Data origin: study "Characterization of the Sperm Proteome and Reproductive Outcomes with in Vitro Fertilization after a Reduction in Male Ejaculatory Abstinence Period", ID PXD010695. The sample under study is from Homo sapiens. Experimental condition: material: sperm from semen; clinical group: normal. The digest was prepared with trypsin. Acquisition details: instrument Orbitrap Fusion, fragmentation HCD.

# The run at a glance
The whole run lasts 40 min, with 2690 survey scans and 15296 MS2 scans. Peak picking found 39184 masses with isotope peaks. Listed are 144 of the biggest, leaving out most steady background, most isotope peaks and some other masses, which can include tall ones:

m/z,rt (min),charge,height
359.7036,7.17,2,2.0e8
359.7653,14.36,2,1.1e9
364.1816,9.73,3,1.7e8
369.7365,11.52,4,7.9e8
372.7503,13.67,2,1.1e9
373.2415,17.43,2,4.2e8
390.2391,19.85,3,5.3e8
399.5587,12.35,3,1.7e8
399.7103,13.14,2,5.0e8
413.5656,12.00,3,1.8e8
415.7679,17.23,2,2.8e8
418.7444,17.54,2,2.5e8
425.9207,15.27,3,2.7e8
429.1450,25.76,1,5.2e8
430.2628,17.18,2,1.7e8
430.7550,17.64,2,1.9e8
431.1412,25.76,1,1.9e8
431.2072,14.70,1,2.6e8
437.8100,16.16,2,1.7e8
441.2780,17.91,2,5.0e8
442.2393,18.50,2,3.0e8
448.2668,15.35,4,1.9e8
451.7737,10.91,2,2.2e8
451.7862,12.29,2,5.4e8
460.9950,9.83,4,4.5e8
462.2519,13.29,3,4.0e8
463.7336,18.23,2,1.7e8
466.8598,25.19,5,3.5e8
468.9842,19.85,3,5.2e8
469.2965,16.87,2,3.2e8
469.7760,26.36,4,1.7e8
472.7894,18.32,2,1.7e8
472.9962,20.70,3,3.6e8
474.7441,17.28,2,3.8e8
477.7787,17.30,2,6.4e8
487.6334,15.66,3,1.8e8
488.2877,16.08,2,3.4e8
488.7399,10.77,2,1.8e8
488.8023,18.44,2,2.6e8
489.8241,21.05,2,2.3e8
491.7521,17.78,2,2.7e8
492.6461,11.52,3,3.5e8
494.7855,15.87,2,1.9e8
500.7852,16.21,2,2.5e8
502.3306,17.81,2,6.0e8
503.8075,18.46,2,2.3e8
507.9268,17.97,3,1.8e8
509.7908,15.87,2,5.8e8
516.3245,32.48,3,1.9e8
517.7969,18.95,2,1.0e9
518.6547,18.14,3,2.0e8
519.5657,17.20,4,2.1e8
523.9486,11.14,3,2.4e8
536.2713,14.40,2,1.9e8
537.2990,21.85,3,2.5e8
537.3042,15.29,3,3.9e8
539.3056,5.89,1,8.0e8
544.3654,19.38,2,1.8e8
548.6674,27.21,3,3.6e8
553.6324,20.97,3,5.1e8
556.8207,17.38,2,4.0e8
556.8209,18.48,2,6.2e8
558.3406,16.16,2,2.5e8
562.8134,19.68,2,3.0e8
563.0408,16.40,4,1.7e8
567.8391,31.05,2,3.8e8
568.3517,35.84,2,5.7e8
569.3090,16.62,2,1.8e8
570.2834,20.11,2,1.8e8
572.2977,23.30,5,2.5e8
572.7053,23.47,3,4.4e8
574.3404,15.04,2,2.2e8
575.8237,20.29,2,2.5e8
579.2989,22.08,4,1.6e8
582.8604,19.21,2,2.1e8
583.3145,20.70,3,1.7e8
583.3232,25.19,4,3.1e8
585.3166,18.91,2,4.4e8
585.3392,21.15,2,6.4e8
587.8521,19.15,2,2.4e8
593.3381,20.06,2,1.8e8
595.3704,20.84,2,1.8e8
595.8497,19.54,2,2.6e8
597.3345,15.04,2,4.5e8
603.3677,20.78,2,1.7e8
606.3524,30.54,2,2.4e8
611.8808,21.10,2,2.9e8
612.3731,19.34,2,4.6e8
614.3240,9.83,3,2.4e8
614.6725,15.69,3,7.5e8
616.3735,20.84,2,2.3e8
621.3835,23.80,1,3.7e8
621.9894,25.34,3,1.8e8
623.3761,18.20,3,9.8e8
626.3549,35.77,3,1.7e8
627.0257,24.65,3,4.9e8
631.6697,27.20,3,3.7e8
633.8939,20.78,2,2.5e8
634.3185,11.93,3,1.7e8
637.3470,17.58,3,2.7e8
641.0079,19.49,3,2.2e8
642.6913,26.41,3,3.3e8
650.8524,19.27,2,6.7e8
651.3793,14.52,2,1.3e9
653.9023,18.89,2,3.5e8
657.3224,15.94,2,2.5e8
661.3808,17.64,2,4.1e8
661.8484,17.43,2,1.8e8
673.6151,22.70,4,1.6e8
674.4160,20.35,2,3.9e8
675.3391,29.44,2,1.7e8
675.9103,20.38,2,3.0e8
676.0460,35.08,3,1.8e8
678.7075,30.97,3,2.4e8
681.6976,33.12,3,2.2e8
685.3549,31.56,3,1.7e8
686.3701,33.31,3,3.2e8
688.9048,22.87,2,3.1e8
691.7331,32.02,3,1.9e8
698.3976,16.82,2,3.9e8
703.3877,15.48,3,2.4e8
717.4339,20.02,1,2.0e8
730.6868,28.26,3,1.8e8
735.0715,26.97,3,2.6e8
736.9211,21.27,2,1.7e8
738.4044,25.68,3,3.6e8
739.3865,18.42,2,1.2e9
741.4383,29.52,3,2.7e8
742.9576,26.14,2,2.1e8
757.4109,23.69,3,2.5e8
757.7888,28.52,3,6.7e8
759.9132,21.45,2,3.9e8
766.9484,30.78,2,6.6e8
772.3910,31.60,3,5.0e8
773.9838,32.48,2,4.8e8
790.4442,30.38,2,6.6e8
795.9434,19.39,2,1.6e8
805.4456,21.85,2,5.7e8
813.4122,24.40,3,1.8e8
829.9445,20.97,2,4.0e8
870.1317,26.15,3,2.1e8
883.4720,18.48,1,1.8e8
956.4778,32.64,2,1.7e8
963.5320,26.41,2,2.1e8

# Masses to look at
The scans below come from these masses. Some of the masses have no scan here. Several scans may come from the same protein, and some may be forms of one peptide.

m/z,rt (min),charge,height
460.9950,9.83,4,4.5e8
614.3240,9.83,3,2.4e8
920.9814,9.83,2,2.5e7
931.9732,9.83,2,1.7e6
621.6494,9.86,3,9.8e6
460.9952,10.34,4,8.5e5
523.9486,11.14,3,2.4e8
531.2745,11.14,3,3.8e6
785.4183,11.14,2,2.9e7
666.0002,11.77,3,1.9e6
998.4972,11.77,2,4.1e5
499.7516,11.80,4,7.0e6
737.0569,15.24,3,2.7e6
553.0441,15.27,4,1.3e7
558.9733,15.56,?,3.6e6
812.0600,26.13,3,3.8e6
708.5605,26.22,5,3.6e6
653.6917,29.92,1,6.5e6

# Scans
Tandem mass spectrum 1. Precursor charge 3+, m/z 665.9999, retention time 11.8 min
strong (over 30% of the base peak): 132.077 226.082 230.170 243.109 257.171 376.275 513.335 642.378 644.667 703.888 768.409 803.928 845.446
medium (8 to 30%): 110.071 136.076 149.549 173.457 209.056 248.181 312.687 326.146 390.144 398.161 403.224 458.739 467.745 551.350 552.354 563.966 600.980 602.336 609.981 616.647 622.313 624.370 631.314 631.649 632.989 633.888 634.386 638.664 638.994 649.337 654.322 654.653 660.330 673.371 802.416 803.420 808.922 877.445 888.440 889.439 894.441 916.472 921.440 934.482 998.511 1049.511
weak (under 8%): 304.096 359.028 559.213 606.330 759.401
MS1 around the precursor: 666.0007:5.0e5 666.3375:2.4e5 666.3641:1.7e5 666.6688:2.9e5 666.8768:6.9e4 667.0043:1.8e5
Identified fragments: 376.28 is y1, 513.34 is y2, 257.17 is y2++, 642.38 is y3, 403.22 is y4++, 934.48 is y5, 467.75 is y5++, 1049.51 is y6, 703.89 is y7++, 768.41 is y8++, 803.93 is y9++, 877.45 is y10++, 243.11 is b2, 390.14 is b3, 624.37 is y3-H2O, 312.69 is y3-H2O++, 916.47 is y5-H2O, 458.74 is y5-H2O++, 759.40 is y8-H2O++, 845.45 is y10-CH4SO++, 226.08 is b2-NH3, 326.15 is b3-CH4SO, 998.51 is b7-CH4SO, 644.67 is p-CH4SO+++, 660.33 is p-NH3+++, 559.21 is EYEH internal, 602.34 is EK(+229.16)D internal, 673.37 is AEK(+229.16)D internal, 110.07 is Imm-H, 136.08 is Imm-Y, 230.17 is tag ion
Peptide: NQM(+15.99)AEK(+229.16)DEYEHK(+229.16) (0.99)
From: Heat shock-related 70 kDa protein 2 (HSPA2, P54652)

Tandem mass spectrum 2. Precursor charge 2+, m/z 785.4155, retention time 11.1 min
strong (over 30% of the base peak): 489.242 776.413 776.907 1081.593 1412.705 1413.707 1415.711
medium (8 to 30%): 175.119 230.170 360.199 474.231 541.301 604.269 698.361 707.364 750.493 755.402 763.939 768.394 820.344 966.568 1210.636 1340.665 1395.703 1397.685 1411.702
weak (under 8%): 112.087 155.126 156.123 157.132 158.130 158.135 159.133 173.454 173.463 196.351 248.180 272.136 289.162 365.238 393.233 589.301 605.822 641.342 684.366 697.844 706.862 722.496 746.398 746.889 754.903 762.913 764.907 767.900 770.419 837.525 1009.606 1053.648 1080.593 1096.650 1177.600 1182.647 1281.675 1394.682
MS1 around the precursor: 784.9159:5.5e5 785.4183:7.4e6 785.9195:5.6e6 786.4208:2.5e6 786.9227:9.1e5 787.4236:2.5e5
Identified fragments: 175.12 is y1, 289.16 is y2, 360.20 is y3, 489.24 is y4, 604.27 is y5, 820.34 is y7, 1177.60 is y8, 589.30 is y8++, 393.23 is b1, 750.49 is b2, 837.53 is b3, 966.57 is b4, 1081.59 is b5, 541.30 is b5++, 1210.64 is b6, 605.82 is b6++, 1281.68 is b7, 641.34 is b7++, 698.36 is b8++, 272.14 is y2-NH3, 365.24 is a1, 722.50 is a2, 1182.65 is a6, 776.41 is p-H2O++, 776.91 is p-NH3++, 112.09 is Imm-R-NH3, 230.17 is tag ion
Peptide: (+229.16)-YK(+229.16)SEDEANR (0.99)
From: Heat shock-related 70 kDa protein 2 (HSPA2, P54652)

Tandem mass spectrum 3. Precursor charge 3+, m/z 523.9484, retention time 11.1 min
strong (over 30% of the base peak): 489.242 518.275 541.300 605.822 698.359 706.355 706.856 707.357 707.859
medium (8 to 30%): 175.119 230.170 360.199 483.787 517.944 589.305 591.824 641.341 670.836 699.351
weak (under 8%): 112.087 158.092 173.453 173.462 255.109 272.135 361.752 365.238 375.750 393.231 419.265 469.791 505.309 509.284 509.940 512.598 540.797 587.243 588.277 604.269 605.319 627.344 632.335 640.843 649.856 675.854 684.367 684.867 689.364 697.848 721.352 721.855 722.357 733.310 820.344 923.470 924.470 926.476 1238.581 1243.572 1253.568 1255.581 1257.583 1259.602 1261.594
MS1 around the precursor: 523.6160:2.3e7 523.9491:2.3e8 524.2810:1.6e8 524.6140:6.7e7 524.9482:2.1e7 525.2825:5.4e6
The same neutral mass as scan 2, at another charge and at about the same time. The peaks in common include scan 2's b7++, b8++, y1, y3, y4, y5, y7 and y8++.
Identified fragments: 175.12 is y1, 360.20 is y3, 489.24 is y4, 604.27 is y5, 733.31 is y6, 820.34 is y7, 589.31 is y8++, 393.23 is b1, 375.75 is b2++, 419.27 is b3++, 483.79 is b4++, 541.30 is b5++, 605.82 is b6++, 641.34 is b7++, 698.36 is b8++, 158.09 is y1-NH3, 272.14 is y2-NH3, 587.24 is y5-NH3, 632.34 is b7-H2O++, 365.24 is a1, 517.94 is p-H2O+++, 518.28 is p-NH3+++, 689.36 is K(+229.16)SED internal, 112.09 is Imm-R-NH3, 230.17 is tag ion
Peptide: (+229.16)-YK(+229.16)SEDEANR (0.99)
From: Heat shock-related 70 kDa protein 2 (HSPA2, P54652)

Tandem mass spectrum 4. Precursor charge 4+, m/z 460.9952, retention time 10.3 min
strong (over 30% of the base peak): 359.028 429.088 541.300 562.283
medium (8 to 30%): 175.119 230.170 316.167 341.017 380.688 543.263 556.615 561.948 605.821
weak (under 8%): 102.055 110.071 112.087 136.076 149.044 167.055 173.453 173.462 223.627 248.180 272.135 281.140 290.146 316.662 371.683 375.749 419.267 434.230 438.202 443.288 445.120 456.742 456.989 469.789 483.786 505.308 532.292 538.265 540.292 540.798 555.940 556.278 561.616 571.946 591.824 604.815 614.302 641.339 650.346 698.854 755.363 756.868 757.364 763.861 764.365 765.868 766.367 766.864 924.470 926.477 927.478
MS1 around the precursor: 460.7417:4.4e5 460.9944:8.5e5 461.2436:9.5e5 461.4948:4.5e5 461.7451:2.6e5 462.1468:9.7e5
Against scan 3, this peptide measures about 271.13 Da heavier. Shared peaks include that scan's b2++, b3++, b4++, b5++, b6++, b7++ and y1.
Identified fragments: 175.12 is y1, 290.15 is y2, 223.63 is y3++, 316.17 is y5++, 380.69 is y6++, 438.20 is y7++, 375.75 is b2++, 419.27 is b3++, 483.79 is b4++, 541.30 is b5++, 605.82 is b6++, 641.34 is b7++, 272.14 is y2-H2O, 543.26 is y4-NH3, 614.30 is y5-NH3, 371.68 is y6-H2O++, 532.29 is b5-H2O++, 456.74 is p-NH3++++, 102.06 is Imm-E, 112.09 is Imm-R-NH3, 136.08 is Imm-Y, 230.17 is tag ion, 456.99 is p-NH3++++ isotope
Peptide: (+229.16)-YK(+229.16)SEDEANRDR (0.99)
From: Heat shock-related 70 kDa protein 2 (HSPA2, P54652)

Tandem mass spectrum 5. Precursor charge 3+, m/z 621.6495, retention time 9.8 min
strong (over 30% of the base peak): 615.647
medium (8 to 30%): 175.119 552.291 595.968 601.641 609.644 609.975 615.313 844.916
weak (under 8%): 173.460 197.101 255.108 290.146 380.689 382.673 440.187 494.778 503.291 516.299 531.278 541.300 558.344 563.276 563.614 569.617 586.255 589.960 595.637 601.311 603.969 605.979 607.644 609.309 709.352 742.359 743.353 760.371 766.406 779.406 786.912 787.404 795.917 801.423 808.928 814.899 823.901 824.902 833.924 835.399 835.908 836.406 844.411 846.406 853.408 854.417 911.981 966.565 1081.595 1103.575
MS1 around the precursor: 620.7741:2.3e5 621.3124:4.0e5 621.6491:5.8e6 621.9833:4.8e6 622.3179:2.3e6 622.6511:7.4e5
Against scan 4, the neutral mass is about 21.97 Da heavier. Shared peaks include that scan's y1, y2 and y6++. Moved by the same mass, divided by the ion's charge: that scan's b4++ to 494.78, b5++ to 552.29.
Identified fragments: 175.12 is y1, 290.15 is y2, 760.37 is y6, 380.69 is y6++, 494.78 is b4++, 1103.58 is b5, 552.29 is b5++, 709.35 is b8++, 787.40 is b9++, 844.92 is b10++, 742.36 is y6-H2O, 835.91 is b10-H2O++, 836.41 is b10-NH3++, 615.65 is p-H2O+++
Peptide: (+229.16)-YK(+229.16)SEDEANRDR plus a sodium ion in place of a proton (+21.982 Da), site not determined (0.90)
From: Heat shock-related 70 kDa protein 2 (HSPA2, P54652)

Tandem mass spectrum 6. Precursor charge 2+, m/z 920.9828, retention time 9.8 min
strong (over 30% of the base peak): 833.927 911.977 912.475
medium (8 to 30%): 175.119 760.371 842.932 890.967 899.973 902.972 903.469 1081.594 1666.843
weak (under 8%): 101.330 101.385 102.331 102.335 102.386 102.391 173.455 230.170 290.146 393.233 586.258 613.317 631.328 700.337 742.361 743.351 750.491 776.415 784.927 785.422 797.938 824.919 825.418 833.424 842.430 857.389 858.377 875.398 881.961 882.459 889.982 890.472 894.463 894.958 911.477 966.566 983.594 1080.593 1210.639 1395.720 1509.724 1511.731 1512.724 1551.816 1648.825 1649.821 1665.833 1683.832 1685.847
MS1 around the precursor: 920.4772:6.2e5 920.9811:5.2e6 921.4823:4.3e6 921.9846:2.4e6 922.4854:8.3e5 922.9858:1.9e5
Against scan 5, this peptide measures about 21.98 Da lighter. Recurring here: scan 5's y1, y2 and y6. Shifted by that mass, divided by the ion's charge: scan 5's b5 to 1081.59, b9++ to 776.42, b10++ to 833.93.
Identified fragments: 175.12 is y1, 290.15 is y2, 631.33 is y5, 760.37 is y6, 875.40 is y7, 393.23 is b1, 750.49 is b2, 966.57 is b4, 1081.59 is b5, 1210.64 is b6, 1395.72 is b8, 1551.82 is b9, 776.42 is b9++, 1666.84 is b10, 833.93 is b10++, 613.32 is y5-H2O, 742.36 is y6-H2O, 743.35 is y6-NH3, 857.39 is y7-H2O, 858.38 is y7-NH3, 1648.83 is b10-H2O, 1649.82 is b10-NH3, 824.92 is b10-H2O++, 825.42 is b10-NH3++, 911.98 is p-H2O++, 912.48 is p-NH3++, 230.17 is tag ion
Peptide: (+229.16)-YK(+229.16)SEDEANRDR (0.99)
From: Heat shock-related 70 kDa protein 2 (HSPA2, P54652)

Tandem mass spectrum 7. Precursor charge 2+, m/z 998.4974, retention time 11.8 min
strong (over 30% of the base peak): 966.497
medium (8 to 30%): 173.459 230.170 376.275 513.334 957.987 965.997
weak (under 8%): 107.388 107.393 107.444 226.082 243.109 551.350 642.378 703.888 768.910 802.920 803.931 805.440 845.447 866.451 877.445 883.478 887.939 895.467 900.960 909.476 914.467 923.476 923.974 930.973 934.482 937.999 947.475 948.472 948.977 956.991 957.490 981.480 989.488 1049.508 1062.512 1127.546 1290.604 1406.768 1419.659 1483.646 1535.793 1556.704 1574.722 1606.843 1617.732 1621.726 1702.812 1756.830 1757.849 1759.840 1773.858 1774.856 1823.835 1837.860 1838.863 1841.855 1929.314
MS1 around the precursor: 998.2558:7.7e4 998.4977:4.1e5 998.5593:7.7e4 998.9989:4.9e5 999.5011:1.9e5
The same neutral mass as scan 1, in a different charge state and at about the same time. Recurring here: scan 1's y1, y2, y3, y5, y6, y7++, y9++ and y10++.
Identified fragments: 376.28 is y1, 513.33 is y2, 642.38 is y3, 805.44 is y4, 934.48 is y5, 1049.51 is y6, 1406.77 is y7, 703.89 is y7++, 1606.84 is y9, 803.93 is y9++, 877.45 is y10++, 243.11 is b2, 947.48 is b6, 1062.51 is b7, 1483.65 is b10, 845.45 is y10-CH4SO++, 226.08 is b2-NH3, 883.48 is b6-CH4SO, 1127.55 is b8-CH4SO, 1419.66 is b10-CH4SO, 966.50 is p-CH4SO++, 989.49 is p-H2O++, 230.17 is tag ion, 948.47 is b6 isotope
Peptide: NQM(+15.99)AEK(+229.16)DEYEHK(+229.16) (0.99)
From: Heat shock-related 70 kDa protein 2 (HSPA2, P54652)

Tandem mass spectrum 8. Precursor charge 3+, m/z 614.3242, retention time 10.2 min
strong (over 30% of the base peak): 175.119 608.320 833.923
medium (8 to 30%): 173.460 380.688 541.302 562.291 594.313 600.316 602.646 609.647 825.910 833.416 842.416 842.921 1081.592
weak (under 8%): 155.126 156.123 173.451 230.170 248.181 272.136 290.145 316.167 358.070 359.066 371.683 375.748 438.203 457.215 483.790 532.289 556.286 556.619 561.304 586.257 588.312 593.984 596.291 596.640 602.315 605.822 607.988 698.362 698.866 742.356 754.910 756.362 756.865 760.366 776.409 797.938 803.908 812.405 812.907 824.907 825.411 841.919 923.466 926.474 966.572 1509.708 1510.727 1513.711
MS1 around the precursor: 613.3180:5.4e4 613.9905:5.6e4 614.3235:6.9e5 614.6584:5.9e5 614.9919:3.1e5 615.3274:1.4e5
The same neutral mass as scan 6, at another charge and at about the same time. The peaks in common include scan 6's b4, b5, b9++, b10++, y1, y2 and y6.
Identified fragments: 175.12 is y1, 290.15 is y2, 316.17 is y5++, 760.37 is y6, 380.69 is y6++, 438.20 is y7++, 375.75 is b2++, 966.57 is b4, 483.79 is b4++, 1081.59 is b5, 541.30 is b5++, 605.82 is b6++, 698.36 is b8++, 776.41 is b9++, 833.92 is b10++, 272.14 is y2-H2O, 742.36 is y6-H2O, 371.68 is y6-H2O++, 532.29 is b5-H2O++, 825.41 is b10-NH3++, 608.32 is p-H2O+++, 457.22 is ANRD internal, 230.17 is tag ion, 698.87 is b8++ isotope, 825.91 is b10-NH3++ isotope
Peptide: (+229.16)-YK(+229.16)SEDEANRDR (0.99)
From: Heat shock-related 70 kDa protein 2 (HSPA2, P54652)

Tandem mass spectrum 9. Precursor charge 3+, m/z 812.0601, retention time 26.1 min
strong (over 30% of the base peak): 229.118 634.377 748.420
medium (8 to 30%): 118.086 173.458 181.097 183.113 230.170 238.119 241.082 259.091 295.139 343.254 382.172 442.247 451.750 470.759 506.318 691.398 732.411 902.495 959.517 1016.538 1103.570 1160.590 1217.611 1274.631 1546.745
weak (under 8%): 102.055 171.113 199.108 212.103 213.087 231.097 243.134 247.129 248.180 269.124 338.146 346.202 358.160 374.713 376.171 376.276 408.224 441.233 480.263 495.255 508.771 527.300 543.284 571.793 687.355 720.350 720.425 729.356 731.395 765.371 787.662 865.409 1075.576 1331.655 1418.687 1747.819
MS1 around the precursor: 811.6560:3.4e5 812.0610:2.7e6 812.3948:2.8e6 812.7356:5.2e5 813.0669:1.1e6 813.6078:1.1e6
Identified fragments: 118.09 is y1, 247.13 is y2, 376.17 is y3, 687.36 is y6, 343.25 is b1, 506.32 is b2, 634.38 is b3, 691.40 is b4, 748.42 is b5, 902.50 is b7, 959.52 is b8, 1016.54 is b9, 1103.57 is b10, 1160.59 is b11, 1217.61 is b12, 1274.63 is b13, 1331.66 is b14, 1418.69 is b15, 1546.75 is b17, 1747.82 is b20, 229.12 is y2-H2O, 358.16 is y3-H2O, 731.40 is b5-NH3, 720.43 is a5, 1075.58 is a10, 171.11 is PT-CO internal, 181.10 is PT-H2O internal, 199.11 is PT internal, 212.10 is GGP internal, 231.10 is EE-CO internal, 241.08 is EE-H2O internal, 243.13 is IE internal, 259.09 is EE internal, 269.12 is GGPG internal, 441.23 is PTIE internal, 102.06 is Imm-E, 230.17 is tag ion
Peptide: (+229.16)-LYQGGPGGGSGGGGSGASGGPTIEEV (0.99)
From: Heat shock-related 70 kDa protein 2 (HSPA2, P54652)

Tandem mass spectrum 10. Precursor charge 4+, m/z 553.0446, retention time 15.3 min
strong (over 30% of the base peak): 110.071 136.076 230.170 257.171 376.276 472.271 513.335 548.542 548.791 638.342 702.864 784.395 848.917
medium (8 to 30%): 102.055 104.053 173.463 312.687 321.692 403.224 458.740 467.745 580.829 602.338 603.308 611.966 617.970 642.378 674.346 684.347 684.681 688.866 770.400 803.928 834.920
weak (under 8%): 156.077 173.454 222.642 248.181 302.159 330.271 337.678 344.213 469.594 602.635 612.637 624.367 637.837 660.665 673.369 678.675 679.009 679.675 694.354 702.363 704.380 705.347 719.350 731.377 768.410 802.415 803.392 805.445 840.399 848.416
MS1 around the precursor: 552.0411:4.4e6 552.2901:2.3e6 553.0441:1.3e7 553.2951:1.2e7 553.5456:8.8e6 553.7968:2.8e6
Compared with scan 7, this peptide measures about 213.17 Da heavier. Recurring here: that scan's y1, y2, y3, y4 and y9++.
Identified fragments: 376.28 is y1, 513.34 is y2, 257.17 is y2++, 642.38 is y3, 321.69 is y3++, 805.45 is y4, 403.22 is y4++, 467.75 is y5++, 469.59 is y7+++, 768.41 is y8++, 803.93 is y9++, 344.21 is b1, 472.27 is b2, 603.31 is b3, 674.35 is b4, 803.39 is b5, 580.83 is b6++, 638.34 is b7++, 702.86 is b8++, 784.40 is b9++, 848.92 is b10++, 611.97 is b11+++, 624.37 is y3-H2O, 312.69 is y3-H2O++, 458.74 is y5-H2O++, 694.35 is b8-NH3++, 840.40 is b10-NH3++, 548.54 is p-H2O++++, 548.79 is p-NH3++++, 602.34 is EK(+229.16)D internal, 673.37 is AEK(+229.16)D internal, 731.38 is EK(+229.16)DE internal, 102.06 is Imm-E, 104.05 is Imm-M, 110.07 is Imm-H, 136.08 is Imm-Y, 230.17 is tag ion
Peptide: (+229.16)-NQMAEK(+229.16)DEYEHK(+229.16) (0.99)
From: Heat shock-related 70 kDa protein 2 (HSPA2, P54652)

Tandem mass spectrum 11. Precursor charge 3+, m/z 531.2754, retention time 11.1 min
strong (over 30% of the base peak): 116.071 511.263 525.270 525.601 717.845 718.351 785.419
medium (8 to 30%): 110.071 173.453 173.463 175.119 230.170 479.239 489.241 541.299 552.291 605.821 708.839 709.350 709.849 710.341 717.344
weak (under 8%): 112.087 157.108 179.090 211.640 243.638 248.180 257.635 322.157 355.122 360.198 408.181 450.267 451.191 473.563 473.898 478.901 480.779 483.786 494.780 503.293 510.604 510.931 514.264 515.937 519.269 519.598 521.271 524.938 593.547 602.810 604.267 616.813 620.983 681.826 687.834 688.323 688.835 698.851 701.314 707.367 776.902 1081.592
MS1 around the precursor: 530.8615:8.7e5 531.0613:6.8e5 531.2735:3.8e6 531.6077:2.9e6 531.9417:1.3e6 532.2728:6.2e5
Identified fragments: none made
Peptide: no peptide assigned

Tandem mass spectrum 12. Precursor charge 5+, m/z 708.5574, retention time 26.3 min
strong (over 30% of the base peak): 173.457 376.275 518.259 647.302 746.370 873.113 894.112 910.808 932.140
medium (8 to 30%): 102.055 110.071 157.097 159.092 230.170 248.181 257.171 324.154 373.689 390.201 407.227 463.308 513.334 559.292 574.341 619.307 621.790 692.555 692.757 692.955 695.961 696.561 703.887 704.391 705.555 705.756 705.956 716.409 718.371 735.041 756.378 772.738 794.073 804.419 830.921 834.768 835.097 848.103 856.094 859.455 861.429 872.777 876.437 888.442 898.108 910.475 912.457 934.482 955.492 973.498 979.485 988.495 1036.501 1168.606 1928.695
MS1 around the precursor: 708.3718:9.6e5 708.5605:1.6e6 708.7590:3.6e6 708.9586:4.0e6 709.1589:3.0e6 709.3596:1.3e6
Compared with scan 7, this peptide measures about 1542.77 Da heavier. Shared peaks include that scan's y1, y2, y5 and y7++.
Identified fragments: 376.28 is y1, 513.33 is y2, 257.17 is y2++, 934.48 is y5, 703.89 is y7++, 756.38 is y14+++, 794.07 is y15+++, 856.09 is y16+++, 894.11 is y17+++, 390.20 is b1, 518.26 is b2, 647.30 is b3, 746.37 is b4, 859.46 is b5, 973.50 is b6, 955.49 is b6-H2O, 619.31 is a3, 718.37 is a4, 102.06 is Imm-E, 110.07 is Imm-H, 159.09 is Imm-W, 230.17 is tag ion, 704.39 is y7++ isotope
Peptide: (+229.16)-C(+57.02)QEVINWLDRNQM(+15.99)AEK(+229.16)DEYEHK(+229.16) (0.98)
From: Heat shock-related 70 kDa protein 2 (HSPA2, P54652)

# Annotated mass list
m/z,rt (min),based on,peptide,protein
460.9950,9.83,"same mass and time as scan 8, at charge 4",(+229.16)-YK(+229.16)SEDEANRDR,HSPA2
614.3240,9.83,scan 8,(+229.16)-YK(+229.16)SEDEANRDR,HSPA2
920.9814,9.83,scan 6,(+229.16)-YK(+229.16)SEDEANRDR,HSPA2
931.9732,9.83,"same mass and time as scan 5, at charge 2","(+229.16)-YK(+229.16)SEDEANRDR plus a sodium ion in place of a proton (+21.982 Da), site not determined",HSPA2
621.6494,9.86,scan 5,(+229.16)-YK(+229.16)SEDEANRDR + a sodium ion in place of a proton (+21.982 Da) (site open),HSPA2
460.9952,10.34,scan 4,(+229.16)-YK(+229.16)SEDEANRDR,HSPA2
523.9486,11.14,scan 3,(+229.16)-YK(+229.16)SEDEANR,HSPA2
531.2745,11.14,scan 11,not assigned,-
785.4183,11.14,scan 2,(+229.16)-YK(+229.16)SEDEANR,HSPA2
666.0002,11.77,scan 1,NQM(+15.99)AEK(+229.16)DEYEHK(+229.16),HSPA2
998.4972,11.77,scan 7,NQM(+15.99)AEK(+229.16)DEYEHK(+229.16),HSPA2
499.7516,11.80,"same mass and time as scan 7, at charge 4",NQM(+15.99)AEK(+229.16)DEYEHK(+229.16),HSPA2
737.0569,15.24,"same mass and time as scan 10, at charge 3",(+229.16)-NQMAEK(+229.16)DEYEHK(+229.16),HSPA2
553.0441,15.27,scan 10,(+229.16)-NQMAEK(+229.16)DEYEHK(+229.16),HSPA2
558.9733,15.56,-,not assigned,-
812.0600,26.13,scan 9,(+229.16)-LYQGGPGGGSGGGGSGASGGPTIEEV,HSPA2
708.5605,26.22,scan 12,(+229.16)-C(+57.02)QEVINWLDRNQM(+15.99)AEK(+229.16)DEYEHK(+229.16),HSPA2
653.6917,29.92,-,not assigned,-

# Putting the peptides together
- Scans 1, 2, 3, 4, 5, 6, 7, 8, 9, 10 and 12: 5 peptides of Heat shock-related 70 kDa protein 2 (HSPA2, P54652). These scans cover residues 528-538, 577-598 and 613-638 of its 639 residues.